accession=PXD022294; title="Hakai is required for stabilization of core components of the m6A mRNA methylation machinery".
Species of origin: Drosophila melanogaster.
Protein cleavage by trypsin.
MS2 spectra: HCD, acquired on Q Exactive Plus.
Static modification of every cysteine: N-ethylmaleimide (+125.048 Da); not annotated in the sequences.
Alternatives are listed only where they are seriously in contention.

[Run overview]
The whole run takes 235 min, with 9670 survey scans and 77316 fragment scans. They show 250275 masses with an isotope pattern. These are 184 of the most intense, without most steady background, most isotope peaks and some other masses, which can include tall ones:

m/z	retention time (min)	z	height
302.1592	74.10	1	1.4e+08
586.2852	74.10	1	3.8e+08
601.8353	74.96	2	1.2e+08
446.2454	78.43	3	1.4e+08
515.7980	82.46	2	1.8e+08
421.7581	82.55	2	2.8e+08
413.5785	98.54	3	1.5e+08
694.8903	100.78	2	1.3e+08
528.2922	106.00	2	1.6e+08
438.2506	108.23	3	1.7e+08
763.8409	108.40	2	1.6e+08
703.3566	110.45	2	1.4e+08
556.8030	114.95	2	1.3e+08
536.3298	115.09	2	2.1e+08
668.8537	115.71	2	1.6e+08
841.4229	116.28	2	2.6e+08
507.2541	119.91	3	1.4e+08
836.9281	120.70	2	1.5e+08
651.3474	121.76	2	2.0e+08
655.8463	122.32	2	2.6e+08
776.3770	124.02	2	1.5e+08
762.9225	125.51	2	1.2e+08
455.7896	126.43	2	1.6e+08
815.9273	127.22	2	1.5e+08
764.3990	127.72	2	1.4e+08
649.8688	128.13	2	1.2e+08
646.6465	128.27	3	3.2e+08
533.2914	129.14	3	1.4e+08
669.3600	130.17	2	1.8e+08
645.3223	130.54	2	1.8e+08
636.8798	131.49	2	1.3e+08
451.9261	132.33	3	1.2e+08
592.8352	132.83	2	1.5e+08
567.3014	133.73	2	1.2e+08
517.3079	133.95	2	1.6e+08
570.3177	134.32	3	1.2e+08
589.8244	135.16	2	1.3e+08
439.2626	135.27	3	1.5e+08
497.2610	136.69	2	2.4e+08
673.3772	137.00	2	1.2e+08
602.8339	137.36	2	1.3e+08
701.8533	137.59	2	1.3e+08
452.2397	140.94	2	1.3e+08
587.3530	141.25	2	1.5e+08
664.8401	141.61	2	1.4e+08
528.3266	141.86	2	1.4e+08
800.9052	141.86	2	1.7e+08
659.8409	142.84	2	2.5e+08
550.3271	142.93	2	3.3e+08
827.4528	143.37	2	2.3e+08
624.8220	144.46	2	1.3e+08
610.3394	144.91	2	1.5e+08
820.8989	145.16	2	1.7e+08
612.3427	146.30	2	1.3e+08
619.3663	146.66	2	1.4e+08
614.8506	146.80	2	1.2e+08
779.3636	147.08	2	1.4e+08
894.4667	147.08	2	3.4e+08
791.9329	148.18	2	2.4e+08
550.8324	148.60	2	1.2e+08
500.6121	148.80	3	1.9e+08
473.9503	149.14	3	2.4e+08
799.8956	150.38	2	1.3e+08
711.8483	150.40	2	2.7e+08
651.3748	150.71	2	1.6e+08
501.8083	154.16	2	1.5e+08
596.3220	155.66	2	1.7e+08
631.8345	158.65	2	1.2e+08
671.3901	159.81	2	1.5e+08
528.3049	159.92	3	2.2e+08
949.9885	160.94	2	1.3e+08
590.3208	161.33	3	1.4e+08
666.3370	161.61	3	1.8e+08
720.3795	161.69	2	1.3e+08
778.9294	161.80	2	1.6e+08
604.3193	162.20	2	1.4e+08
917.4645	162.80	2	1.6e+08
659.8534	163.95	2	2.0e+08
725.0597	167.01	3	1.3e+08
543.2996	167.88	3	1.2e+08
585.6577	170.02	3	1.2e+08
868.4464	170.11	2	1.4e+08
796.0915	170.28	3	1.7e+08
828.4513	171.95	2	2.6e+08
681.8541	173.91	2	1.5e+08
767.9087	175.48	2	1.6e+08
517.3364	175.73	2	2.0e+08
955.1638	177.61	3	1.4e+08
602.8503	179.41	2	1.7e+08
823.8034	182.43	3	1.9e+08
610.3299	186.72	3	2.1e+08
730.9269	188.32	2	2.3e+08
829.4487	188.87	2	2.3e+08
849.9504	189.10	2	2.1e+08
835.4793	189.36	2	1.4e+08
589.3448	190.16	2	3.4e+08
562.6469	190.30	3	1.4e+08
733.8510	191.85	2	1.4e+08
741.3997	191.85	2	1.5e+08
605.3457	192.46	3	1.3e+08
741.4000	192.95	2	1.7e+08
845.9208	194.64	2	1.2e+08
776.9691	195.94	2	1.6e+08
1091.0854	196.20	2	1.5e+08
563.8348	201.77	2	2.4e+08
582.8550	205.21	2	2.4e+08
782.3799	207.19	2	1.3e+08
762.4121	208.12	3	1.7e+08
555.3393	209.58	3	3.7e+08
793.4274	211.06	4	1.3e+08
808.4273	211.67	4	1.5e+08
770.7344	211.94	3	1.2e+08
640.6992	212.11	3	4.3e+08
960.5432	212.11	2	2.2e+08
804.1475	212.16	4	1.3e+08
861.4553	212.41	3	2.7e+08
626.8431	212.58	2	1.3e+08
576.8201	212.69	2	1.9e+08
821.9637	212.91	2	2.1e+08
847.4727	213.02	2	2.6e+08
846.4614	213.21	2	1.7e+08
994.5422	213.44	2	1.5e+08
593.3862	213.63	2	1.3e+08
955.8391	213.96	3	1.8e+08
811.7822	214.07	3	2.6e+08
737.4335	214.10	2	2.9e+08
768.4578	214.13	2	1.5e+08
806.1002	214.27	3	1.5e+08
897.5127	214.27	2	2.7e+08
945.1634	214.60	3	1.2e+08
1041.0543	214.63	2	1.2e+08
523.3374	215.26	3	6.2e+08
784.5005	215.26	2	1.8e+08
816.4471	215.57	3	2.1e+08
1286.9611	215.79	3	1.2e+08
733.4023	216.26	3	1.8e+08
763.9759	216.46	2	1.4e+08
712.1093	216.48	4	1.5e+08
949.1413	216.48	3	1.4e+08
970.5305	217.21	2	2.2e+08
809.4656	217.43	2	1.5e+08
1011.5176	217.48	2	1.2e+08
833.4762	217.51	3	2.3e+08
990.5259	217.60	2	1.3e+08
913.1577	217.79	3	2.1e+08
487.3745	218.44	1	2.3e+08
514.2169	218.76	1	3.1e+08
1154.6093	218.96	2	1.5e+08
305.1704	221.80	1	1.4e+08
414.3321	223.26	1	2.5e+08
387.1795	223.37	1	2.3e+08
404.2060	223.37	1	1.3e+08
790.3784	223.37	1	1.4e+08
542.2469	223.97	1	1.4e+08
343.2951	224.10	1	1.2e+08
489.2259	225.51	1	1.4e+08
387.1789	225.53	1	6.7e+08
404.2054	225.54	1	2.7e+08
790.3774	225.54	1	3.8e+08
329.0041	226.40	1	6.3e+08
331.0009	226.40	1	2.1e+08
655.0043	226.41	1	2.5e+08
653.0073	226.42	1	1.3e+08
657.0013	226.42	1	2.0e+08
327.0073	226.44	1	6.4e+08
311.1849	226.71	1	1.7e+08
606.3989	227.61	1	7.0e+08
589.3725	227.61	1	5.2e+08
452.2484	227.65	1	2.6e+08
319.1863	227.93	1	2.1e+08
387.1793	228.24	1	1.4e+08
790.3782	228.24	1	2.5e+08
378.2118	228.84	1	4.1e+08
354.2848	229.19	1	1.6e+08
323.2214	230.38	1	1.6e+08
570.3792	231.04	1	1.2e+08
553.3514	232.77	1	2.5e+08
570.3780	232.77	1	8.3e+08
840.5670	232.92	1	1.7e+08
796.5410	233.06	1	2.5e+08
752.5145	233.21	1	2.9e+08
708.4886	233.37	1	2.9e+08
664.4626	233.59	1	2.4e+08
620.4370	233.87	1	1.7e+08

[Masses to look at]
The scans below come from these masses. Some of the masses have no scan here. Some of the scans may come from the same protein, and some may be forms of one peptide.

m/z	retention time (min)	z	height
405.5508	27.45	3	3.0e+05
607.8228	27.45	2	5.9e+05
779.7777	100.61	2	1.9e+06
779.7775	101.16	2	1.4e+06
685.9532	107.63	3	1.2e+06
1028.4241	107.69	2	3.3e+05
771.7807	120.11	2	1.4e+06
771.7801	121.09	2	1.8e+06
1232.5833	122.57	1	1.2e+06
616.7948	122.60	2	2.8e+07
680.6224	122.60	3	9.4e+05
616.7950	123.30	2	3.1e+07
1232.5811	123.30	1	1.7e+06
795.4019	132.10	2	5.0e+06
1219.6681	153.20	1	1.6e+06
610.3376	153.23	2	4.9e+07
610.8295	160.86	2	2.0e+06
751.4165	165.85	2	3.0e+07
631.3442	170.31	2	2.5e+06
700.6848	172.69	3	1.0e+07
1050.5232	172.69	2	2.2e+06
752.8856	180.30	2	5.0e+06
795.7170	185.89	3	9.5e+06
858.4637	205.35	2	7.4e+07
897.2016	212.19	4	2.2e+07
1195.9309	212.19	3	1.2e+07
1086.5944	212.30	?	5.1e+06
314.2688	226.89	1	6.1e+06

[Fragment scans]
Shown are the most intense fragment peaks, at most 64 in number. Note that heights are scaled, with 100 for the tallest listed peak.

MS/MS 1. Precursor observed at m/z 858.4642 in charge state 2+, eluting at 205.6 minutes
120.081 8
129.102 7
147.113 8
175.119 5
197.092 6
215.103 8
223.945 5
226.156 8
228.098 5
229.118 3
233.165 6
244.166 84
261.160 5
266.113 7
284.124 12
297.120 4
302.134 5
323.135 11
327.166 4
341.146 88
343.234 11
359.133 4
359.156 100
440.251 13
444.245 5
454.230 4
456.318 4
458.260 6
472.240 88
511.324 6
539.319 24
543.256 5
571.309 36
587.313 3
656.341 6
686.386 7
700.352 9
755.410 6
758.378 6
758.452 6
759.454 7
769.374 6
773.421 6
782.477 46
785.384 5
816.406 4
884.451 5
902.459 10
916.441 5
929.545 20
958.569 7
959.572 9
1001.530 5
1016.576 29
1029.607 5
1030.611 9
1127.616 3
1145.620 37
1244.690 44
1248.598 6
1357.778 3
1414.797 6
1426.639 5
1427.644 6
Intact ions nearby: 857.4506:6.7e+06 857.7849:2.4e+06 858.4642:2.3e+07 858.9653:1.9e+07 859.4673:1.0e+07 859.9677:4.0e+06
Peak identities: b4 = 359.156 | b5 = 472.240 | b4-H2O = 341.146 | y2 = 244.166 | y8 = 782.477 | y12 = 1244.690 | y11 = 1145.620 | b6 = 571.309 | y10 = 1016.576 | int(PTGALV) = 539.319 | y9 = 929.545 | int(PTGAL) = 440.251 | b3-H2O = 284.124 | y3 = 343.234 | b7 = 700.352 | y2-H2O = 226.156 | Imm-F = 120.081 | y1 = 147.113 | b2 = 215.103 | y1-H2O = 129.102 | b2-H2O = 197.092 | y14 = 1414.797 | b8-H2O = 769.374 | a5 = 444.245 | b9-H2O = 916.441 | b3 = 302.134 | y4 = 456.318 | int(PTGA) = 327.166 | b5-H2O = 454.230 | y13 = 1357.778 | y11-H2O = 1127.616 | int(VE) = 229.118
Top candidate: (+42.01)-ATSGIVESFPTGALVPK, probability 0.99
From: Tripeptidyl-peptidase 2 (TppII, Q9V6K1)

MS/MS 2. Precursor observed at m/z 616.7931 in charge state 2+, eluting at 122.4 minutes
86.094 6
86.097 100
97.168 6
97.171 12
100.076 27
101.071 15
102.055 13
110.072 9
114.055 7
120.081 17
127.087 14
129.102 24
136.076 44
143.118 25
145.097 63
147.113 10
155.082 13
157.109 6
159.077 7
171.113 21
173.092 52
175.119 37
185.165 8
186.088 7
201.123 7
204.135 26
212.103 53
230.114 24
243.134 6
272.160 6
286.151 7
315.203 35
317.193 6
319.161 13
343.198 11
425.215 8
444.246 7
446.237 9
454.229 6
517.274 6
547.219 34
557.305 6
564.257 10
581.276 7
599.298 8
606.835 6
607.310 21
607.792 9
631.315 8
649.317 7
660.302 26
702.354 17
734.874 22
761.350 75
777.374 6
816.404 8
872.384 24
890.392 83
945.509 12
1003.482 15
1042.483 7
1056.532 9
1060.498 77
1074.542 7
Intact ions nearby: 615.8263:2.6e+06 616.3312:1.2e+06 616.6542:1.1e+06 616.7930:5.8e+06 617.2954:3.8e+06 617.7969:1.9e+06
Peak identities: Imm-L/I = 86.097 | y7 = 890.392 | y9 = 1060.498 | y6 = 761.350 | a2 = 145.097 | b3-H2O = 212.103 | b2 = 173.092 | a4 = 315.203 | y4 = 547.219 | y5 = 660.302 | y2 = 204.135 | int(GL-CO) = 143.118 | y1-H2O = 129.102 | y7-H2O = 872.384 | b3 = 230.114 | int(GL) = 171.113 | y8 = 1003.482 | y3 = 319.161 | b2-H2O = 155.082 | Imm-E = 102.055 | b4 = 343.198 | y1 = 147.113 | p-H2O 2+ = 607.792 | y9-H2O = 1042.483 | y10 2+ = 581.276 | int(TG) = 159.077 | int(LE) = 243.134 | b5-H2O = 454.229 | int(TGL) = 272.160
Top candidate: ATGLETLCDGK, probability 0.99
From: Tripeptidyl-peptidase 2 (TppII, Q9V6K1)

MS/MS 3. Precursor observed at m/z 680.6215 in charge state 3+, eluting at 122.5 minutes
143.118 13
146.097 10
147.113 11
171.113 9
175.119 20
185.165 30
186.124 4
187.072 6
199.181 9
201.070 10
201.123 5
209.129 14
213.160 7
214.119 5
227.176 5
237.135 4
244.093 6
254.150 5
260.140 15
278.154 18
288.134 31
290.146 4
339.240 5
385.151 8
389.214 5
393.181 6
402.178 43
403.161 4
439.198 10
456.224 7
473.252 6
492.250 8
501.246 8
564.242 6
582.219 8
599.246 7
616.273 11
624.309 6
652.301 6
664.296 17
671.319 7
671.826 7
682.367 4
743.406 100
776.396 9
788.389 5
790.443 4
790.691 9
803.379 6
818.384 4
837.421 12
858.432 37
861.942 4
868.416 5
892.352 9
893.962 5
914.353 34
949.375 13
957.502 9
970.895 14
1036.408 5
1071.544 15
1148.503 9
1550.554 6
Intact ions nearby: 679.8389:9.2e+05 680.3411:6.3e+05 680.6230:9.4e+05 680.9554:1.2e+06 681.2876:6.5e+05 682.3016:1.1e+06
Peak identities: y14 2+ = 914.353 | a2 = 185.165 | y2 = 278.154 | y6 = 664.296 | y15 2+ = 970.895 | y8 = 949.375 | y1 = 147.113 | y7 = 892.352 | b9 = 1148.503 | b6 = 776.396 | y4 = 492.250 | b2 = 213.160 | y3 = 393.181 | int(ERYD) = 564.242 | y9 = 1036.408
Top candidate: VIERYDCSGCGDVDMK, probability 0.99
From: Tripeptidyl-peptidase 2 (TppII, Q9V6K1)

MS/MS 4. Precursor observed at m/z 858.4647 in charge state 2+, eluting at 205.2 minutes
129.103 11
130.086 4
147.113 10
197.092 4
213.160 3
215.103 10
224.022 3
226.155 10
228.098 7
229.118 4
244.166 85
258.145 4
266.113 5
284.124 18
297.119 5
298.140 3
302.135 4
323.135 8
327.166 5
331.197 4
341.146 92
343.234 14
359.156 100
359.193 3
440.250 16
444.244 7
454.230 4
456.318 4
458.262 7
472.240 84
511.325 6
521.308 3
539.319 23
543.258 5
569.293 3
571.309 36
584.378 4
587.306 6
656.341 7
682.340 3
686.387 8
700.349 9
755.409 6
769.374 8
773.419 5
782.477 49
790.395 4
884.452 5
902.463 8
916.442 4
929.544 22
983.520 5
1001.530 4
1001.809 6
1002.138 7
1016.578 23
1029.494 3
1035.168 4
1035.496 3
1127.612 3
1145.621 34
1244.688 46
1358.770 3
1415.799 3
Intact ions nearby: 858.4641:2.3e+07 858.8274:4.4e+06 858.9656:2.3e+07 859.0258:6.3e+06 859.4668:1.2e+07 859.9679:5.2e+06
Same precursor as scan 1 and at about the same time. Recurring here: scan 1's y2, y3, y4, y8, y9, y10, y11 and y12.
Peak identities: b4 = 359.156 | b4-H2O = 341.146 | y2 = 244.166 | b5 = 472.240 | y8 = 782.477 | y12 = 1244.688 | b6 = 571.309 | y11 = 1145.621 | y10 = 1016.578 | int(PTGALV) = 539.319 | y9 = 929.544 | b3-H2O = 284.124 | int(PTGAL) = 440.250 | y3 = 343.234 | y1-H2O = 129.103 | b2 = 215.103 | y2-H2O = 226.155 | y1 = 147.113 | b7 = 700.349 | b8-H2O = 769.374 | a5 = 444.244 | int(PTGA) = 327.166 | y4 = 456.318 | b2-H2O = 197.092 | y6 = 584.378 | int(VE) = 229.118 | b5-H2O = 454.230 | int(SGI) = 258.145 | b9-H2O = 916.442 | b3 = 302.135 | y1-NH3 = 130.086 | b7-H2O = 682.340 | int(IV) = 213.160 | int(TSGI) = 359.193 | y11-H2O = 1127.612
Top candidate: (+42.01)-ATSGIVESFPTGALVPK, probability 0.99
From: Tripeptidyl-peptidase 2 (TppII, Q9V6K1)

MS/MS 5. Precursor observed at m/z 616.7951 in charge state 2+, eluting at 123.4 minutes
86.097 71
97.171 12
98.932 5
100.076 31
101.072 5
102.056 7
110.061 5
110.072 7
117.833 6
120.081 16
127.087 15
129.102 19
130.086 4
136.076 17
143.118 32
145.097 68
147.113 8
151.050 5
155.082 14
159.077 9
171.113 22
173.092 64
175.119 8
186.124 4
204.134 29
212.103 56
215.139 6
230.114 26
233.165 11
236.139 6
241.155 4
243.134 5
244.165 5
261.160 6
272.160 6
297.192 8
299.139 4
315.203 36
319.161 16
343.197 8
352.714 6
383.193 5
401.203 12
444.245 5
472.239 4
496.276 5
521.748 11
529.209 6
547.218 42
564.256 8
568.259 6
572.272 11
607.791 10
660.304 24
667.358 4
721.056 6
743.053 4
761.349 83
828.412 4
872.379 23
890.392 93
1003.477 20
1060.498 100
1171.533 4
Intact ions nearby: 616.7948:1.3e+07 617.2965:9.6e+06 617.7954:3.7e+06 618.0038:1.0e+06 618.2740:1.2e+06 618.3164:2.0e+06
The same precursor as scan 2. Shared peaks include scan 2's y2, y3, y4, y5, y6, y7, y8 and y9.
Peak identities: y9 = 1060.498 | y7 = 890.392 | y6 = 761.349 | Imm-L/I = 86.097 | a2 = 145.097 | b2 = 173.092 | b3-H2O = 212.103 | y4 = 547.218 | a4 = 315.203 | int(GL-CO) = 143.118 | y2 = 204.134 | b3 = 230.114 | y5 = 660.304 | y7-H2O = 872.379 | int(GL) = 171.113 | y8 = 1003.477 | y1-H2O = 129.102 | y3 = 319.161 | b2-H2O = 155.082 | int(TGLE) = 401.203 | y10-H2O 2+ = 572.272 | y9-H2O 2+ = 521.748 | p-H2O 2+ = 607.791 | int(TG) = 159.077 | b4 = 343.197 | y1 = 147.113 | Imm-E = 102.056 | y4-H2O = 529.209 | int(TL) = 215.139 | int(TGL) = 272.160 | int(LE) = 243.134 | a5 = 444.245 | y1-NH3 = 130.086 | y2-H2O = 186.124 | b5 = 472.239
Top candidate: ATGLETLCDGK, probability 0.99
From: Tripeptidyl-peptidase 2 (TppII, Q9V6K1)

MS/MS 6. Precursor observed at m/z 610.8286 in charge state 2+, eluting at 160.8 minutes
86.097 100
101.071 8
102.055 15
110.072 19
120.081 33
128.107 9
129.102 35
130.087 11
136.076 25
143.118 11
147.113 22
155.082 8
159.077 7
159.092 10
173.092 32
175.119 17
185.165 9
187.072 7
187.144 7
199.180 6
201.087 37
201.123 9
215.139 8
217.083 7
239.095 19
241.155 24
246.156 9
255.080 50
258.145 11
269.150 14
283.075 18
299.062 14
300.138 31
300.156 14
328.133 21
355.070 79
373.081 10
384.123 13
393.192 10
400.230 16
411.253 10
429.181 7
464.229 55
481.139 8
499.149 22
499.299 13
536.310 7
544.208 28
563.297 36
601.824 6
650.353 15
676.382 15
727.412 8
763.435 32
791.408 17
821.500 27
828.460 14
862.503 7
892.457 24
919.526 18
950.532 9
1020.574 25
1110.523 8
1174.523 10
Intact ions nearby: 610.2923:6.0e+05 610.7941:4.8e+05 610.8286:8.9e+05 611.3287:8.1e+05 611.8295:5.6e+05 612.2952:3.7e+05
Peak identities: Imm-L/I = 86.097 | b2 = 201.087 | y1-H2O = 129.102 | Imm-F = 120.081 | y6 = 763.435 | a2 = 173.092 | y9 = 1020.574 | y1 = 147.113 | y8 = 919.526 | Imm-E = 102.055 | y5 = 650.353 | y2-H2O = 258.145 | y1-NH3 = 130.087 | y7 = 862.503 | y4 = 536.310 | p-H2O 2+ = 601.824
Top candidate: AETGVLNFLQ(+0.98)K, probability 0.95
From: Tripeptidyl-peptidase 2 (TppII, Q9V6K1)

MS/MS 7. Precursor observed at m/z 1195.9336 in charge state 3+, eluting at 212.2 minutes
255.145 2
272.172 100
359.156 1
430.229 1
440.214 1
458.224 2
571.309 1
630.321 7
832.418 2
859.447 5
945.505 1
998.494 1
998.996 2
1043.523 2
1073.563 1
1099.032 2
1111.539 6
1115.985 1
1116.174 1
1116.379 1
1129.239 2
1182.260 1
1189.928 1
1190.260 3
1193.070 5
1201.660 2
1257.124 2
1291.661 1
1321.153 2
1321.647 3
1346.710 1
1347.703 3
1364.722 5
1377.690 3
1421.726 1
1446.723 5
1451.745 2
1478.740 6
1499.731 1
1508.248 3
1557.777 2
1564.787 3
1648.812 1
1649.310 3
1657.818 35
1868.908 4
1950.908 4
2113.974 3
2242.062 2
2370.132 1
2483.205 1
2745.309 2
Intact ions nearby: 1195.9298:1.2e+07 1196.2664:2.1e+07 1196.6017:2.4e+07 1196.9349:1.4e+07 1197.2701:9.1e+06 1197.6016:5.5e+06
Peak identities: y2 = 272.172 | b30 2+ = 1657.818 | y6 = 630.321 | b26 2+ = 1478.740 | y20 2+ = 1111.539 | y16 2+ = 859.447 | y21 2+ = 1193.070 | b12 = 1364.722 | b16 = 1868.908 | b30-NH3 2+ = 1649.310 | y26 2+ = 1508.248 | y23 2+ 13C = 1321.647 | p-NH3 3+ = 1190.260 | y27 2+ = 1564.787 | y24 2+ = 1377.690 | b24 2+ = 1347.703 | b5 = 458.224 | b8 = 832.418 | y2-NH3 = 255.145 | y22 2+ = 1257.124 | y30 3+ = 1129.239 | y18 2+ 13C = 998.996 | y23 2+ = 1321.153 | b19 2+ = 1099.032 | b11 = 1201.660 | b9 = 945.505 | b10 = 1073.563 | a5 = 430.229 | b6 = 571.309 | y26-NH3 2+ = 1499.731 | b12-H2O = 1346.710 | b30-H2O 2+ = 1648.812 | p-H2O 3+ = 1189.928 | b4 = 359.156 | b5-H2O = 440.214 | y18 2+ = 998.494
Top candidate: AETGVLNFLQKYPEYDGRDVTIAIFDSGVDPR, probability 0.90
From: Tripeptidyl-peptidase 2 (TppII, Q9V6K1)

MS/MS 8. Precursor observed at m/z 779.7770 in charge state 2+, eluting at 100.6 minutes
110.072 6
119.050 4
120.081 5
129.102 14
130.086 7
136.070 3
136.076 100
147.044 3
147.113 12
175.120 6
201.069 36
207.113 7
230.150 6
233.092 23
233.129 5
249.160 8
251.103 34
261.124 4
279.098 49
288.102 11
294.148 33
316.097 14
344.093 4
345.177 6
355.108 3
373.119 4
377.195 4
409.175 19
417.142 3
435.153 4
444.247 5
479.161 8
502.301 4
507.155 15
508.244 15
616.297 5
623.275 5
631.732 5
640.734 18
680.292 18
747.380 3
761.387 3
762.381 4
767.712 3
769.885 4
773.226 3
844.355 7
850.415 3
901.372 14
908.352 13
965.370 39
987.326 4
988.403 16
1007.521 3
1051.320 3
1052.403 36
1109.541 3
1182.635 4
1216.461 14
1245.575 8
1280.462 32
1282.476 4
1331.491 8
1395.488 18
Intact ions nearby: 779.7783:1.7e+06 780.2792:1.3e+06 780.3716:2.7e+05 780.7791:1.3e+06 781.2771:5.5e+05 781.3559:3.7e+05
Peak identities: Imm-Y = 136.076 | b2 = 279.098 | y8 = 965.370 | y9 = 1052.403 | a2 = 251.103 | y2 = 294.148 | y10 = 1280.462 | y3 = 409.175 | y11 = 1395.488 | y6 = 680.292 | y10 2+ = 640.734 | y9-CH4SO = 988.403 | y4 = 508.244 | b3 = 507.155 | y8-CH4SO = 901.372 | y10-CH4SO = 1216.461 | int(CS) = 316.097 | y1-H2O = 129.102 | y7 = 908.352 | y1 = 147.113 | int(CS-CO) = 288.102 | y11-CH4SO = 1331.491 | a3 = 479.161 | y7-CH4SO = 844.355 | y1-NH3 = 130.086 | y2-CH4SO = 230.150 | y3-CH4SO = 345.177 | y5 = 623.275 | y6-CH4SO = 616.297 | y4-CH4SO = 444.247 | y10-H2O 2+ = 631.732 | int(DC) = 344.093 | int(CSG) = 373.119 | int(CSG-H2O) = 355.108 | b8 = 1051.320
Top candidate: YDCSGCGDVDM(+15.99)K, probability 0.99
From: Tripeptidyl-peptidase 2 (TppII, Q9V6K1)

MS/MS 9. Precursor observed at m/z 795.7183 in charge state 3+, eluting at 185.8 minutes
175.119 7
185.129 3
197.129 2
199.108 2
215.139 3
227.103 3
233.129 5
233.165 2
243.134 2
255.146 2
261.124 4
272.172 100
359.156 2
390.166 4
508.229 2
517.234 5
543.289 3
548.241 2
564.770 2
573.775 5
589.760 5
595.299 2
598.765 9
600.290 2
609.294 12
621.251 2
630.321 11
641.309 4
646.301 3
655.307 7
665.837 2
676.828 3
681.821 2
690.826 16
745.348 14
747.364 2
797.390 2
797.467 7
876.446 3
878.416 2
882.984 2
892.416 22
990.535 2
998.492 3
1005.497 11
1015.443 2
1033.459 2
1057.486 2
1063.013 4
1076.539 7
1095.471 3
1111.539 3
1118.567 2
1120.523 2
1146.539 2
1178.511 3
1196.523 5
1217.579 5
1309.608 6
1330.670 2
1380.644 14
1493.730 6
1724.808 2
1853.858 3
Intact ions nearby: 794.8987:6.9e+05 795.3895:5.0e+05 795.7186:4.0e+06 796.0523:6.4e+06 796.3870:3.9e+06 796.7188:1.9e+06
Relative to scan 7, this peptide measures about 1200.65 Da lighter. Shared peaks include that scan's y2, y6, y18 2+ and y20 2+. Shifted by that mass, divided by the ion's charge: that scan's b24 2+ to 747.364 (b13 2+ here), b26 2+ to 878.416 (b15 2+ here), b30 2+ to 1057.486 (b19 2+ here).
Peak identities: y2 = 272.172 | y8 = 892.416 | b12 2+ = 690.826 | y7 = 745.348 | b12 = 1380.644 | y9 = 1005.497 | y6 = 630.321 | b10 2+ = 598.765 | y1 = 175.119 | b11 2+ = 655.307 | y10 = 1076.539 | b13 = 1493.730 | b11 = 1309.608 | b10 = 1196.523 | b10-H2O 2+ = 589.760 | a2 = 233.129 | y19 2+ = 1063.013 | b2 = 261.124 | b3 = 390.166 | int(TI) = 215.139 | b11-H2O 2+ = 646.301 | y5 = 543.289 | int(PE) = 227.103 | b10-H2O = 1178.511 | y18 2+ = 998.492 | y20 2+ = 1111.539 | int(IA) = 185.129 | b9 = 1095.471 | b13 2+ = 747.364 | b15 2+ = 878.416 | b19 2+ = 1057.486 | b12-H2O 2+ = 681.821 | int(DSGV) = 359.156 | y2-NH3 = 255.146 | int(TI-H2O) = 197.129 | b9 2+ = 548.241 | int(PE-CO) = 199.108
Top candidate: YPEYDGRDVTIAIFDSGVDPR, probability 0.99
From: Tripeptidyl-peptidase 2 (TppII, Q9V6K1)

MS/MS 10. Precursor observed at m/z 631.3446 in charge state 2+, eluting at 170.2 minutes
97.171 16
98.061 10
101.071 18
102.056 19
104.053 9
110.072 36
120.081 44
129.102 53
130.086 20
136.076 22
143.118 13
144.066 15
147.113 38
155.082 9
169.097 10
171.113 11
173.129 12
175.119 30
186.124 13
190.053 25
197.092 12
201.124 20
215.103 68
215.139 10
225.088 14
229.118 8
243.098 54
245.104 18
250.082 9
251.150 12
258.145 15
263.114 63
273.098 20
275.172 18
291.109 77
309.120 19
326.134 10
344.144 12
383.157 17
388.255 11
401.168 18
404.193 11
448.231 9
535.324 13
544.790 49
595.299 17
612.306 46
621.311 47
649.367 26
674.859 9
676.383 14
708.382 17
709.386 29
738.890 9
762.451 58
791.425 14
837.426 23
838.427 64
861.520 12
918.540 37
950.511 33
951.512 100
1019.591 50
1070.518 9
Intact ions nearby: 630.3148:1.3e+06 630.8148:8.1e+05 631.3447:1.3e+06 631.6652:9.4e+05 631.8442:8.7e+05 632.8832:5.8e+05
Peak identities: a2 = 215.103 | y6 = 762.451 | b2 = 243.098 | y1-H2O = 129.102 | y9 = 1019.591 | Imm-F = 120.081 | y1 = 147.113 | y8 = 918.540 | y5 = 649.367 | y1-NH3 = 130.086 | Imm-E = 102.056 | b4 = 401.168 | Imm-Q = 101.071 | y2 = 275.172 | b4-H2O = 383.157 | y2-NH3 = 258.145 | b2-H2O = 225.088 | y4 = 535.324 | y7 = 861.520 | b3 = 344.144 | y3 = 388.255 | b3-H2O = 326.134
Top candidate: (+42.01)-AETGVLNFLQK, probability 0.85
From: Tripeptidyl-peptidase 2 (TppII, Q9V6K1)

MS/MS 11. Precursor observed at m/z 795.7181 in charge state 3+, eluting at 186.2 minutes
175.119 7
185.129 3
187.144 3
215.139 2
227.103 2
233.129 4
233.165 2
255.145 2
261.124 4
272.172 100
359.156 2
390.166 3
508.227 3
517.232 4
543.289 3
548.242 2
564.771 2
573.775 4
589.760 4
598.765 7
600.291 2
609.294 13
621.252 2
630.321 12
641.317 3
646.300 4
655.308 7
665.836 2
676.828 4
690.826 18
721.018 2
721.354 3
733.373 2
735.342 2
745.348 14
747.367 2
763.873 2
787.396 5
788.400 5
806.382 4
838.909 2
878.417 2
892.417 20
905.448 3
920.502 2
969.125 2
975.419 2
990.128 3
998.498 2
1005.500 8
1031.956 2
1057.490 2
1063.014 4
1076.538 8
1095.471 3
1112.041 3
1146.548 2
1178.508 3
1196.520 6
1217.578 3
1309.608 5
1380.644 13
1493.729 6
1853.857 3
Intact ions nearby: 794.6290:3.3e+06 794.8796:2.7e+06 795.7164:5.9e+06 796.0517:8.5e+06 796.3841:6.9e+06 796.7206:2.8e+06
Same precursor as scan 9 and at about the same time. Recurring here: scan 9's y5, y6, y7, y8, y9, y10, y18 2+ and y19 2+.
Peak identities: y2 = 272.172 | y8 = 892.417 | b12 2+ = 690.826 | y7 = 745.348 | b12 = 1380.644 | y6 = 630.321 | y10 = 1076.538 | y9 = 1005.500 | b10 2+ = 598.765 | y1 = 175.119 | b11 2+ = 655.308 | b10 = 1196.520 | b13 = 1493.729 | b11 = 1309.608 | b10-H2O 2+ = 589.760 | b2 = 261.124 | a2 = 233.129 | b11-H2O 2+ = 646.300 | y19 2+ = 1063.014 | y5 = 543.289 | int(IA) = 185.129 | int(TI-CO) = 187.144 | b3 = 390.166 | b10-H2O = 1178.508 | b9 = 1095.471 | b13 2+ = 747.367 | y18 2+ = 998.498 | int(TI) = 215.139 | y2-NH3 = 255.145 | b15 2+ = 878.417 | int(PE) = 227.103 | int(DSGV) = 359.156 | b19 2+ = 1057.490 | b9 2+ = 548.242
Top candidate: YPEYDGRDVTIAIFDSGVDPR, probability 0.99
From: Tripeptidyl-peptidase 2 (TppII, Q9V6K1)

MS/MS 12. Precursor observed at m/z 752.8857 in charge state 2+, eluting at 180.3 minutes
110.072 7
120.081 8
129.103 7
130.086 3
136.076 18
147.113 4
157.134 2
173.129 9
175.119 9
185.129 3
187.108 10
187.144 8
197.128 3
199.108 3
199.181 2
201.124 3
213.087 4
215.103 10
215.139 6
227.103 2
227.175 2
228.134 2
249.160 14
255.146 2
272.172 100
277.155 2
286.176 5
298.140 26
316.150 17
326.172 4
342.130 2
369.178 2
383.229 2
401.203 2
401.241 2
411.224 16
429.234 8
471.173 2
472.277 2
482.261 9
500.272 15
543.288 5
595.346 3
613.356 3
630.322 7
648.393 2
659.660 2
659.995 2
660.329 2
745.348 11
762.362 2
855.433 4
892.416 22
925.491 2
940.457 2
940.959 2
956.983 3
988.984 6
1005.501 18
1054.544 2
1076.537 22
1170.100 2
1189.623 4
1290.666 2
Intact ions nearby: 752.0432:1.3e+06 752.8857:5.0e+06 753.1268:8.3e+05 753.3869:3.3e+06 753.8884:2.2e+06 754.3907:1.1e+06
Against scan 11, this peptide measures about 880.38 Da lighter. The peaks in common include scan 11's y1, y2, y5, y6, y7, y8, y9 and y10. Shifted by that mass: that scan's b10 to 316.150 (b3 here), b11 to 429.234 (b4 here), b12 to 500.272 (b5 here), b13 to 613.356 (b6 here).
Peak identities: y2 = 272.172 | b3-H2O = 298.140 | y10 = 1076.537 | y8 = 892.416 | y9 = 1005.501 | b3 = 316.150 | b4-H2O = 411.224 | b5 = 500.272 | y7 = 745.348 | a2 = 187.108 | b2 = 215.103 | b5-H2O = 482.261 | y1 = 175.119 | int(VT-CO) = 173.129 | b4 = 429.234 | Imm-F = 120.081 | int(TI-CO) = 187.144 | y6 = 630.322 | int(TI) = 215.139 | y5 = 543.288 | int(TIA) = 286.176 | int(DP) = 213.087 | y11 = 1189.623 | int(IA) = 185.129 | b6-H2O = 595.346 | int(VT) = 201.124 | b6 = 613.356 | int(TI-H2O) = 197.128 | a5 = 472.277 | int(IA-CO) = 157.134 | int(GVDP) = 369.178 | a4 = 401.241 | y2-NH3 = 255.146 | y12 = 1290.666
Top candidate: DVTIAIFDSGVDPR, probability 0.99
From: Tripeptidyl-peptidase 2 (TppII, Q9V6K1)

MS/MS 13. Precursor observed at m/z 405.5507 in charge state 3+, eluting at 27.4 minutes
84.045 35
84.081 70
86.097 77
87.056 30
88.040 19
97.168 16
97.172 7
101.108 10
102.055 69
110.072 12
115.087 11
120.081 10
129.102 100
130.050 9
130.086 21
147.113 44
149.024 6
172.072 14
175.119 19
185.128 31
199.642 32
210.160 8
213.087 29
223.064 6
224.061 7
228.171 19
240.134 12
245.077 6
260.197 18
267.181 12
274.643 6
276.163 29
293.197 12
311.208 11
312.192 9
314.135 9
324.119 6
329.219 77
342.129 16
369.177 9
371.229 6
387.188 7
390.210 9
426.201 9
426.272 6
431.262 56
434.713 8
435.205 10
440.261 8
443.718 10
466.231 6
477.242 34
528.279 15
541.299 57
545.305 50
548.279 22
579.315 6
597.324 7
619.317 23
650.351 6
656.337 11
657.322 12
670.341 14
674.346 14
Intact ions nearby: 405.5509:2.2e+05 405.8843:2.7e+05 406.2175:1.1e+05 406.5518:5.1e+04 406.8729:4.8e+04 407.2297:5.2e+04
Peak identities: y1-H2O = 129.102 | Imm-L/I = 86.097 | b3 = 329.219 | Imm-K-NH3 = 84.081 | Imm-E = 102.055 | b5 = 541.299 | y4 = 431.262 | y5 = 545.305 | y1 = 147.113 | Imm-E-H2O = 84.045 | Imm-N = 87.056 | int(PD) = 213.087 | y1-NH3 = 130.086 | Imm-D = 88.040 | b2 = 228.171 | y2 = 260.197 | int(PDE) = 342.129 | y5-NH3 = 528.279 | y6 = 674.346 | b6 = 670.341 | int(NG) = 172.072 | y6-NH3 = 657.322 | y6-H2O = 656.337 | b3-H2O = 311.208 | y8-NH3 2+ = 435.205 | a1 = 101.108 | y8 2+ = 443.718 | b3-NH3 = 312.192 | int(TPD) = 314.135 | y8-H2O 2+ = 434.713 | b2-H2O = 210.160 | int(DE) = 245.077 | int(PDE-H2O) = 324.119 | b4 = 426.272
Top candidate: KVTPDENGNIK, probability 0.99
From: Tripeptidyl-peptidase 2 (TppII, Q9V6K1)

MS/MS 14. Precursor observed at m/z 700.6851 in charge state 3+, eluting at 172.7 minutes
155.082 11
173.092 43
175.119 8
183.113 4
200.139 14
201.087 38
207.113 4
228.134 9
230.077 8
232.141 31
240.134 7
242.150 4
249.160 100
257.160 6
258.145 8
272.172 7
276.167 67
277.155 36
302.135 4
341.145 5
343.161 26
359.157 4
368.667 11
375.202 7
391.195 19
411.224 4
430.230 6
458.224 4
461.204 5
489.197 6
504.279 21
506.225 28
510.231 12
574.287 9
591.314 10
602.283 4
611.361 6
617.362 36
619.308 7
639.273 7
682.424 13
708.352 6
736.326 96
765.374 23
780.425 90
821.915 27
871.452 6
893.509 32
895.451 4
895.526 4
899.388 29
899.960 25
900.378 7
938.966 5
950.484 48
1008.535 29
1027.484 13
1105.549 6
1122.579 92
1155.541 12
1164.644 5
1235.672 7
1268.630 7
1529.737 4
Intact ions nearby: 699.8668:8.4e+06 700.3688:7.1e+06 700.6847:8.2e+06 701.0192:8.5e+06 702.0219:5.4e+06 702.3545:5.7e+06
Compared with scan 7, the neutral mass is about 1485.75 Da lighter. The peaks in common include that scan's b4 and b5. Moved by the same mass, divided by the ion's charge: that scan's y20 2+ to 368.667 (y6 2+ here), y26 2+ to 765.374 (y12 2+ here), y27 2+ to 821.915 (y13 2+ here).
Peak identities: y6 = 736.326 | y16 2+ = 950.484 | a2 = 173.092 | b2 = 201.087 | y2 = 232.141 | y7 = 899.388 | y13 2+ = 821.915 | y15 2+ = 899.960 | y12 2+ = 765.374 | y8 = 1027.484 | y4 = 510.231 | y9 = 1155.541 | y6 2+ = 368.667 | y1 = 175.119 | int(TGV) = 258.145 | y5 = 639.273 | int(LNF) = 375.202 | int(TGV-H2O) = 240.134 | y10 = 1268.630 | y11 2+ = 708.352 | a5 = 430.230 | y14 2+ = 871.452 | b4-H2O = 341.145 | b5 = 458.224 | b4 = 359.157 | y12 = 1529.737 | b3 = 302.135
Top candidate: AETGVLNFLQKYPEYDGR, probability 0.99
From: Tripeptidyl-peptidase 2 (TppII, Q9V6K1)
Apparently also in the isolation window: YLNDLYILDTR, charge 2, m/z 699.87; its peaks: y2 = 276.167 | b2 = 277.155 | b3 = 391.195 | y4 = 504.279 | b4 = 506.225 | y5 = 617.362 | b5 = 619.308 | y6 = 780.425 | y7 = 893.509 | b7 = 895.451 | b8 = 1008.535 | y9 = 1122.579 | y10 = 1235.672

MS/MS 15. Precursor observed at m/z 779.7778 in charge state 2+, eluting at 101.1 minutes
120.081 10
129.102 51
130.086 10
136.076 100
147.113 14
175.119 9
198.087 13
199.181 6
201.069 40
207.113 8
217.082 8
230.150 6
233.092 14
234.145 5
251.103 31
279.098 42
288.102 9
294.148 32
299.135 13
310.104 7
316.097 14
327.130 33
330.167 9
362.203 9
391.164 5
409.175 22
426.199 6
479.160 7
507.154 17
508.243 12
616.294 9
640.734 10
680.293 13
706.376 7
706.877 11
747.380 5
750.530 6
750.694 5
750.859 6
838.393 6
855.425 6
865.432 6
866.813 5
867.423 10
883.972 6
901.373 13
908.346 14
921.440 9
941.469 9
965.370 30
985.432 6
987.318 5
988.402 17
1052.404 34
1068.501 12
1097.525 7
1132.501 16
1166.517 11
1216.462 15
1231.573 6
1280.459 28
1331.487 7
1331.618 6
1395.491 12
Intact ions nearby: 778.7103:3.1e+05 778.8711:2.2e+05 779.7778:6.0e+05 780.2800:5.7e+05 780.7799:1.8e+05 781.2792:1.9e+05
Same precursor as scan 8. Shared peaks include scan 8's y4, y6, y7, y8, y9, y10, y10 2+ and y11.
Peak identities: Imm-Y = 136.076 | y1-H2O = 129.102 | b2 = 279.098 | y9 = 1052.404 | y2 = 294.148 | a2 = 251.103 | y8 = 965.370 | y10 = 1280.459 | y3 = 409.175 | b3 = 507.154 | y9-CH4SO = 988.402 | y10-CH4SO = 1216.462 | y7 = 908.346 | int(CS) = 316.097 | y1 = 147.113 | y8-CH4SO = 901.373 | y6 = 680.293 | y4 = 508.243 | y11 = 1395.491 | y10 2+ = 640.734 | y1-NH3 = 130.086 | int(CS-CO) = 288.102 | y6-CH4SO = 616.294 | y11-CH4SO = 1331.487 | a3 = 479.160 | y2-CH4SO = 230.150 | y3-H2O = 391.164
Top candidate: YDCSGCGDVDM(+15.99)K, probability 0.99
From: Tripeptidyl-peptidase 2 (TppII, Q9V6K1)

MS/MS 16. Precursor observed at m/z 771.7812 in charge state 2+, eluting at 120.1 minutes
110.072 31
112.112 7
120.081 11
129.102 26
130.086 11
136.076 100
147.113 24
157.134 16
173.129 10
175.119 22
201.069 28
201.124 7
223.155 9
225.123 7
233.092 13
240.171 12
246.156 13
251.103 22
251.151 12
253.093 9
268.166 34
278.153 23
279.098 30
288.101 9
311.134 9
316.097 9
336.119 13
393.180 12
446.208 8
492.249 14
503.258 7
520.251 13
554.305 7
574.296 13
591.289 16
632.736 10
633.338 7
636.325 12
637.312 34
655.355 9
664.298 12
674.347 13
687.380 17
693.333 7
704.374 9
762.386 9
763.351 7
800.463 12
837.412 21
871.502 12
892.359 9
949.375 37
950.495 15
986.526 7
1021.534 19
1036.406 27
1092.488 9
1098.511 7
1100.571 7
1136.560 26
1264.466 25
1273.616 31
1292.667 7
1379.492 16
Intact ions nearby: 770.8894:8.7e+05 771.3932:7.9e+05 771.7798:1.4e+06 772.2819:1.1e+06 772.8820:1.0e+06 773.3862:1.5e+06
Compared with scan 8, the neutral mass is about 15.99 Da lighter. Shared peaks include that scan's b2 and y1. Moved by the same mass: that scan's y2 to 278.153, y3 to 393.180, y4 to 492.249, y6 to 664.298, y7 to 892.359.
Peak identities: Imm-Y = 136.076 | y8 = 949.375 | b2 = 279.098 | y9 = 1036.406 | y1-H2O = 129.102 | y10 = 1264.466 | y1 = 147.113 | y2 = 278.153 | a2 = 251.103 | y11 = 1379.492 | y4 = 492.249 | y3 = 393.180 | y6 = 664.298 | y1-NH3 = 130.086 | y10 2+ = 632.736 | y7 = 892.359
Top candidate: YDCSGCGDVDMK, probability 0.99
From: Tripeptidyl-peptidase 2 (TppII, Q9V6K1)

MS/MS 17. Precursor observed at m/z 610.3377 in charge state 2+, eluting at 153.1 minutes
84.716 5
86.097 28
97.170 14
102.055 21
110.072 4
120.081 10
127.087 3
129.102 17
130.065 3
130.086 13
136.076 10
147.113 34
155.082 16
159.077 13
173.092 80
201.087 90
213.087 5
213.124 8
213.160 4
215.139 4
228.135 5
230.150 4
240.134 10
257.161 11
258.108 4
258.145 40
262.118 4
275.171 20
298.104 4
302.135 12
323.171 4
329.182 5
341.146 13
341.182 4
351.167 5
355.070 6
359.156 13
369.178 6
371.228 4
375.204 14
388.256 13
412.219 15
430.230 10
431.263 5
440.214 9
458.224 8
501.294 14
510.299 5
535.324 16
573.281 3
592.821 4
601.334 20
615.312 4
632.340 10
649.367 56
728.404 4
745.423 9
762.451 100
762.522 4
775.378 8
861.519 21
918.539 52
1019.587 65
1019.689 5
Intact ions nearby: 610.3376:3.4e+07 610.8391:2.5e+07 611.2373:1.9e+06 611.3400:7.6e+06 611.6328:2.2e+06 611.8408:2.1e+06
Relative to scan 6, this peptide measures about 0.98 Da lighter. The peaks in common include scan 6's b2 and y1. Moved by the same mass: that scan's y4 to 535.324, y5 to 649.367, y6 to 762.451, y7 to 861.519, y8 to 918.539.
Peak identities: y6 = 762.451 | b2 = 201.087 | a2 = 173.092 | y9 = 1019.587 | y5 = 649.367 | y8 = 918.539 | y2-NH3 = 258.145 | y1 = 147.113 | Imm-L/I = 86.097 | y7 = 861.519 | Imm-E = 102.055 | y2 = 275.171 | p-H2O 2+ = 601.334 | y1-H2O = 129.102 | y4 = 535.324 | y9-H2O 2+ = 501.294 | int(LNF) = 375.204 | int(TG) = 159.077 | b4 = 359.156 | y1-NH3 = 130.086 | b4-H2O = 341.146 | y3 = 388.256 | b3 = 302.135 | y2-H2O = 257.161 | Imm-F = 120.081 | a5 = 430.230 | y5-NH3 = 632.340 | y6-NH3 = 745.423 | b5-H2O = 440.214 | b5 = 458.224 | y9 2+ = 510.299 | y7 2+ = 431.263 | int(LN) = 228.135 | int(NF) = 262.118 | y3-NH3 = 371.228 | int(VL) = 213.160
Top candidate: AETGVLNFLQK, probability 0.99
From: Tripeptidyl-peptidase 2 (TppII, Q9V6K1)

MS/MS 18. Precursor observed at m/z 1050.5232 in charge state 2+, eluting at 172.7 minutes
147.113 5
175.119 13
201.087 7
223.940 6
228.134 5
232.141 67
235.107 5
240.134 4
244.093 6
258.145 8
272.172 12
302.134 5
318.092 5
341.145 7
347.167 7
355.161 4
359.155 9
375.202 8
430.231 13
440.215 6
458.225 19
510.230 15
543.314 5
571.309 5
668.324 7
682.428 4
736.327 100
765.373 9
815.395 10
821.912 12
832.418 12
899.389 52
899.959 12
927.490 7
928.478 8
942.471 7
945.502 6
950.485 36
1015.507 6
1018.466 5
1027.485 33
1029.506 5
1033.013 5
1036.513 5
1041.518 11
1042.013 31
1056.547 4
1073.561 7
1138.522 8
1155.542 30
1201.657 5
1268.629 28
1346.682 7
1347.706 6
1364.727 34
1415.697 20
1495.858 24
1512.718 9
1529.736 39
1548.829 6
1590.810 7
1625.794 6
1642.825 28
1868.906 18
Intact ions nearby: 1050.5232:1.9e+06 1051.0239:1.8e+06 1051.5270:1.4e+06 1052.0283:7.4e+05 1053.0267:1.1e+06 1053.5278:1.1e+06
Same neutral mass as scan 14, in a different charge state and at about the same time. Recurring here: that scan's y8, y9, y10, y12, y12 2+, y13 2+, y15 2+ and y16 2+.
Peak identities: y6 = 736.327 | y2 = 232.141 | y7 = 899.389 | y12 = 1529.736 | y16 2+ = 950.485 | b12 = 1364.727 | y8 = 1027.485 | p-NH3 2+ = 1042.013 | y9 = 1155.542 | y13 = 1642.825 | y10 = 1268.629 | y11 = 1415.697 | b5 = 458.225 | b16 = 1868.906 | y4 = 510.230 | y1 = 175.119 | a5 = 430.231 | y15 2+ = 899.959 | y13 2+ = 821.912 | b8 = 832.418 | p-H2O 2+ = 1041.518 | b8-NH3 = 815.395 | b4 = 359.155 | y12 2+ = 765.373 | y12-NH3 = 1512.718 | int(TGV) = 258.145 | b9-NH3 = 928.478 | int(LNF) = 375.202 | y9-NH3 = 1138.522 | y3 = 347.167 | b4-H2O = 341.145 | b7-NH3 = 668.324 | b9-H2O = 927.490 | b10 = 1073.561 | b14 = 1590.810 | b2 = 201.087 | b5-H2O = 440.215 | b12-NH3 = 1347.706 | b9 = 945.502 | y13-NH3 = 1625.794 | a6 = 543.314 | b3 = 302.134 | b11 = 1201.657 | int(LN) = 228.134 | b6 = 571.309 | int(TGV-H2O) = 240.134
Top candidate: AETGVLNFLQKYPEYDGR, probability 0.99
From: Tripeptidyl-peptidase 2 (TppII, Q9V6K1)

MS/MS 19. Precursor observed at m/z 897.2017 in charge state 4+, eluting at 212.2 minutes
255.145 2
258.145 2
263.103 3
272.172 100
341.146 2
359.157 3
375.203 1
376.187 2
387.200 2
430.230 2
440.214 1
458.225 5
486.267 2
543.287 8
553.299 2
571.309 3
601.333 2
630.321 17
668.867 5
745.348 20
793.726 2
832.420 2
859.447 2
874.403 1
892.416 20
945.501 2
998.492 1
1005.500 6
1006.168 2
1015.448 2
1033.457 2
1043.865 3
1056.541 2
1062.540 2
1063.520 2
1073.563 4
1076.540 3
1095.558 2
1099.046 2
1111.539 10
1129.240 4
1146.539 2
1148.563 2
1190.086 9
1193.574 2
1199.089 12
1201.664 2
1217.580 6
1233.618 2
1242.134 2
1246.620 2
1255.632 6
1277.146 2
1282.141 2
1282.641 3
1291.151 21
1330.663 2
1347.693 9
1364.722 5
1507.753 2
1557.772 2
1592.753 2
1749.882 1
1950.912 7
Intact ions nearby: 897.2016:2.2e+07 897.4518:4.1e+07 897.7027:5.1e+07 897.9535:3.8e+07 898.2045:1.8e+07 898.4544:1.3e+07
The same neutral mass as scan 7, in a different charge state and at about the same time. Recurring here: that scan's b12, b24 2+, y2, y6, y16 2+, y18 2+, y20 2+ and y30 3+.
Peak identities: y2 = 272.172 | b23 2+ = 1291.151 | y8 = 892.416 | y7 = 745.348 | y6 = 630.321 | b21 2+ = 1199.089 | y20 2+ = 1111.539 | b24 2+ = 1347.693 | b21-H2O 2+ = 1190.086 | y5 = 543.287 | b22 2+ = 1255.632 | y9 = 1005.500 | b12 = 1364.722 | b5 = 458.225 | b10 = 1073.563 | y30 3+ = 1129.240 | y10 = 1076.540 | b6 = 571.309 | b23-NH3 2+ = 1282.641 | b4 = 359.157 | int(FD) = 263.103 | a5 = 430.230 | b8 = 832.420 | b11 = 1201.664 | y4 = 486.267 | y29 3+ = 1095.558 | y2-NH3 = 255.145 | y16 2+ = 859.447 | b22-H2O 2+ = 1246.620 | y3 = 387.200 | b9 = 945.501 | b20 2+ = 1148.563 | int(TGV) = 258.145 | b11 2+ = 601.333 | int(IFD) = 376.187 | b23-H2O 2+ = 1282.141 | b10-NH3 = 1056.541 | b4-H2O = 341.146 | b6-H2O = 553.299 | b5-H2O = 440.214 | y18 2+ = 998.492 | int(LNF) = 375.203 | y8-H2O = 874.403
Top candidate: AETGVLNFLQKYPEYDGRDVTIAIFDSGVDPR, probability 0.99
From: Tripeptidyl-peptidase 2 (TppII, Q9V6K1)

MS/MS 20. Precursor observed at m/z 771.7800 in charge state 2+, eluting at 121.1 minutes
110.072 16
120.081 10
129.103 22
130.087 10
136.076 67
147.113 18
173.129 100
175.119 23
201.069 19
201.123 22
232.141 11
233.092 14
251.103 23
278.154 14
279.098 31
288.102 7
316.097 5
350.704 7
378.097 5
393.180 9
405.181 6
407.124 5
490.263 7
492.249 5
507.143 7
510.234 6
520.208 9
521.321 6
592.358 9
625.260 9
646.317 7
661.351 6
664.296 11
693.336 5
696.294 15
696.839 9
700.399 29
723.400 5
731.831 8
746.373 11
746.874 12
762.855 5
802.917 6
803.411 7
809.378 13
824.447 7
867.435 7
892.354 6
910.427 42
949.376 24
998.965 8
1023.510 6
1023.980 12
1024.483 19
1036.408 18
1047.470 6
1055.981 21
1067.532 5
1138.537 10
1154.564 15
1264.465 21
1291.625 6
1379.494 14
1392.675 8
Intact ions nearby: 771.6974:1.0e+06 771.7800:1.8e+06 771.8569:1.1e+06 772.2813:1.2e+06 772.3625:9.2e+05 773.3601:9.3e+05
Same precursor as scan 16. Shared peaks include scan 16's y3, y4, y6, y7, y8, y9, y10 and y11.
Peak identities: Imm-Y = 136.076 | b2 = 279.098 | y8 = 949.376 | a2 = 251.103 | y1-H2O = 129.103 | y10 = 1264.465 | y9 = 1036.408 | y1 = 147.113 | y2 = 278.154 | y11 = 1379.494 | y6 = 664.296 | y1-NH3 = 130.087 | y3 = 393.180 | y7 = 892.354 | y4 = 492.249
Top candidate: YDCSGCGDVDMK, probability 0.99
From: Tripeptidyl-peptidase 2 (TppII, Q9V6K1)

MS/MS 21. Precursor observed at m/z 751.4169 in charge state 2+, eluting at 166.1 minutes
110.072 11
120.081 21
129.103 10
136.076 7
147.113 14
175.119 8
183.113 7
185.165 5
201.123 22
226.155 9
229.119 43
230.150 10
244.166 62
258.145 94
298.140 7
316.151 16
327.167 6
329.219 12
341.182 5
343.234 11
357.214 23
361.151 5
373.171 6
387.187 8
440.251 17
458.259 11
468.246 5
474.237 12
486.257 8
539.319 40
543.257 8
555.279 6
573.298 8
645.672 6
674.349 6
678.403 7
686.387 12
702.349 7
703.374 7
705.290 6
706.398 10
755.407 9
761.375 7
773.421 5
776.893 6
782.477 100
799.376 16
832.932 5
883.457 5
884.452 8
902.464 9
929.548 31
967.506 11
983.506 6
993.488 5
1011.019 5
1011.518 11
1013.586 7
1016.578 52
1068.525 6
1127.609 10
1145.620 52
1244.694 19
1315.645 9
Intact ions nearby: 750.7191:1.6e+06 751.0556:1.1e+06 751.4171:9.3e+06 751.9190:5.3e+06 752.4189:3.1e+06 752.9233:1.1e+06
Relative to scan 1, this peptide measures about 214.09 Da lighter. Shared peaks include that scan's y1, y2, y3, y8, y9, y10, y11 and y12. Moved by the same mass: scan 1's b5 to 258.145 (b3 here), b6 to 357.214 (b4 here), b7 to 486.257 (b5 here).
Peak identities: y8 = 782.477 | b3 = 258.145 | y2 = 244.166 | y11 = 1145.620 | y10 = 1016.578 | int(VE) = 229.119 | int(PTGALV) = 539.319 | y9 = 929.548 | b4 = 357.214 | int(VE-CO) = 201.123 | Imm-F = 120.081 | y12 = 1244.694 | int(PTGAL) = 440.251 | int(VES) = 316.151 | y1 = 147.113 | a4 = 329.219 | y3 = 343.234 | a5 = 458.259 | y11-H2O = 1127.609 | y1-H2O = 129.103 | a3 = 230.150 | y2-H2O = 226.155 | b5 = 486.257 | b7-H2O = 702.349 | int(VES-H2O) = 298.140 | int(PTGA) = 327.167 | b6-H2O = 555.279 | b5-H2O = 468.246
Top candidate: SGIVESFPTGALVPK, probability 0.99
From: Tripeptidyl-peptidase 2 (TppII, Q9V6K1)

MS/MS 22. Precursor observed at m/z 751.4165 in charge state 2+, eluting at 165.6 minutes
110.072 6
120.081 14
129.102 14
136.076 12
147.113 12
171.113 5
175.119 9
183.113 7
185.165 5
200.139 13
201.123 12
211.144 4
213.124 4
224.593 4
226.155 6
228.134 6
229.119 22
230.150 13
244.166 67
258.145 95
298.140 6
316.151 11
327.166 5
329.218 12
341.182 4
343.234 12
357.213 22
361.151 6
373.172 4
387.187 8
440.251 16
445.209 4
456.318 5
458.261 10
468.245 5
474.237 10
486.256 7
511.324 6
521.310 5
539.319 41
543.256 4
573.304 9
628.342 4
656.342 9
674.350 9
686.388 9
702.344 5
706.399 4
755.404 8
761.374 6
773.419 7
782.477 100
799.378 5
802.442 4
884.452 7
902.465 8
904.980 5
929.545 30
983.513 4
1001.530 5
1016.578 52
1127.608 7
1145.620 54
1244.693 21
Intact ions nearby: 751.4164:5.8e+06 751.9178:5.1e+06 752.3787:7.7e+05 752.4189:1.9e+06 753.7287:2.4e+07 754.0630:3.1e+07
The same precursor as scan 21 and at about the same time. Shared peaks include scan 21's y1, y2, y3, y8, y9, y10, y11 and y12.
Peak identities: y8 = 782.477 | b3 = 258.145 | y2 = 244.166 | y11 = 1145.620 | y10 = 1016.578 | int(PTGALV) = 539.319 | y9 = 929.545 | b4 = 357.213 | int(VE) = 229.119 | y12 = 1244.693 | int(PTGAL) = 440.251 | y1-H2O = 129.102 | Imm-F = 120.081 | a3 = 230.150 | int(VE-CO) = 201.123 | y3 = 343.234 | y1 = 147.113 | a4 = 329.218 | int(VES) = 316.151 | a5 = 458.261 | b5 = 486.256 | y11-H2O = 1127.608 | int(VES-H2O) = 298.140 | y2-H2O = 226.155 | int(GI) = 171.113 | int(PTGA) = 327.166 | b5-H2O = 468.245 | y4 = 456.318 | b7-H2O = 702.344
Top candidate: SGIVESFPTGALVPK, probability 0.99
From: Tripeptidyl-peptidase 2 (TppII, Q9V6K1)

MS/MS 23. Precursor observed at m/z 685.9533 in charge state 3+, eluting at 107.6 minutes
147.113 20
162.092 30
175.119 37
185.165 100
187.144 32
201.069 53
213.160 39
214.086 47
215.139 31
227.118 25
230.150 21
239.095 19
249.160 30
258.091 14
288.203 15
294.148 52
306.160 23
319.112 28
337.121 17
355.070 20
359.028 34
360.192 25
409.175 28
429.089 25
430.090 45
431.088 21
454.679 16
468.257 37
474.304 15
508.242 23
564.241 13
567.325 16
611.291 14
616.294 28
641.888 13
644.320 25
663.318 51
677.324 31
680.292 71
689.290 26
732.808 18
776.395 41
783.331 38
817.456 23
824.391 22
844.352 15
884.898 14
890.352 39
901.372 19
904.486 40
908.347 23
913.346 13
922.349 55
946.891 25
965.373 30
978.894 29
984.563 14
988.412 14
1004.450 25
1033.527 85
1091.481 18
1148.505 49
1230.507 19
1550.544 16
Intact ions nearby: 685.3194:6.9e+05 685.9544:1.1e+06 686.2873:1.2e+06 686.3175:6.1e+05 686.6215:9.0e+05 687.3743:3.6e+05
Against scan 3, this peptide measures about 16.00 Da heavier. Recurring here: that scan's b2, b6, b9 and y1. Moved by the same mass: scan 3's y2 to 294.148, y3 to 409.175, y4 to 508.242, y6 to 680.292, y7 to 908.347.
Peak identities: a2 = 185.165 | y6 = 680.292 | y14 2+ = 922.349 | y2 = 294.148 | b9 = 1148.505 | b6 = 776.395 | y14-CH4SO 2+ = 890.352 | b2 = 213.160 | y8 = 965.373 | y15 2+ = 978.894 | y3 = 409.175 | y6-CH4SO = 616.294 | b7 = 1004.450 | y15-CH4SO 2+ = 946.891 | y4 = 508.242 | y7 = 908.347 | y2-CH4SO = 230.150 | y1 = 147.113 | y8-CH4SO = 901.372 | b8 = 1091.481 | y7 2+ = 454.679 | y7-CH4SO = 844.352 | int(ERYD) = 564.241 | y14-H2O 2+ = 913.346
Top candidate: VIERYDCSGCGDVDM(+15.99)K, probability 0.99
From: Tripeptidyl-peptidase 2 (TppII, Q9V6K1)

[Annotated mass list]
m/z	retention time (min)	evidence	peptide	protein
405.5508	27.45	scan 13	KVTPDENGNIK	TppII
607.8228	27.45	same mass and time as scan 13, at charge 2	KVTPDENGNIK	TppII
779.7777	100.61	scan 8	YDCSGCGDVDM(+15.99)K	TppII
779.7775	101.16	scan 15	YDCSGCGDVDM(+15.99)K	TppII
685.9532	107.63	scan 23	VIERYDCSGCGDVDM(+15.99)K	TppII
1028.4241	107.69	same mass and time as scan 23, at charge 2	VIERYDCSGCGDVDM(+15.99)K	TppII
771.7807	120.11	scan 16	YDCSGCGDVDMK	TppII
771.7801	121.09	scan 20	YDCSGCGDVDMK	TppII
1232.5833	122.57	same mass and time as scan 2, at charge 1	ATGLETLCDGK	TppII
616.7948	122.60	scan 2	ATGLETLCDGK	TppII
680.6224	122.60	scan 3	VIERYDCSGCGDVDMK	TppII
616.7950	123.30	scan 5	ATGLETLCDGK	TppII
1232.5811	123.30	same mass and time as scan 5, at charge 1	ATGLETLCDGK	TppII
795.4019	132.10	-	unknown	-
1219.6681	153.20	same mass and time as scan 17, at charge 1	AETGVLNFLQK	TppII
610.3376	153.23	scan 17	AETGVLNFLQK	TppII
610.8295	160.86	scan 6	AETGVLNFLQ(+0.98)K	TppII
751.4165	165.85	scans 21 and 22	SGIVESFPTGALVPK	TppII
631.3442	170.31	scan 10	(+42.01)-AETGVLNFLQK	TppII
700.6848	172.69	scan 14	AETGVLNFLQKYPEYDGR	TppII
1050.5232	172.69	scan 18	AETGVLNFLQKYPEYDGR	TppII
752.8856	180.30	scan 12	DVTIAIFDSGVDPR	TppII
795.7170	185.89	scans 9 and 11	YPEYDGRDVTIAIFDSGVDPR	TppII
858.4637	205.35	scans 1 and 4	(+42.01)-ATSGIVESFPTGALVPK	TppII
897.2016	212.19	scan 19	AETGVLNFLQKYPEYDGRDVTIAIFDSGVDPR	TppII
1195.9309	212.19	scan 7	AETGVLNFLQKYPEYDGRDVTIAIFDSGVDPR	TppII
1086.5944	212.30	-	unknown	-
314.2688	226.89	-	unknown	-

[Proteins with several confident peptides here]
- Scans 1, 2, 3, 4, 5, 6, 7, 8, 9, 10, 11, 12, 13, 14, 15, 16, 17, 18, 19, 20, 21, 22 and 23: 11 peptides of Tripeptidyl-peptidase 2 (TppII, Q9V6K1). These scans cover residues 89-148, 152-167 and 169-179 of its 1441 residues.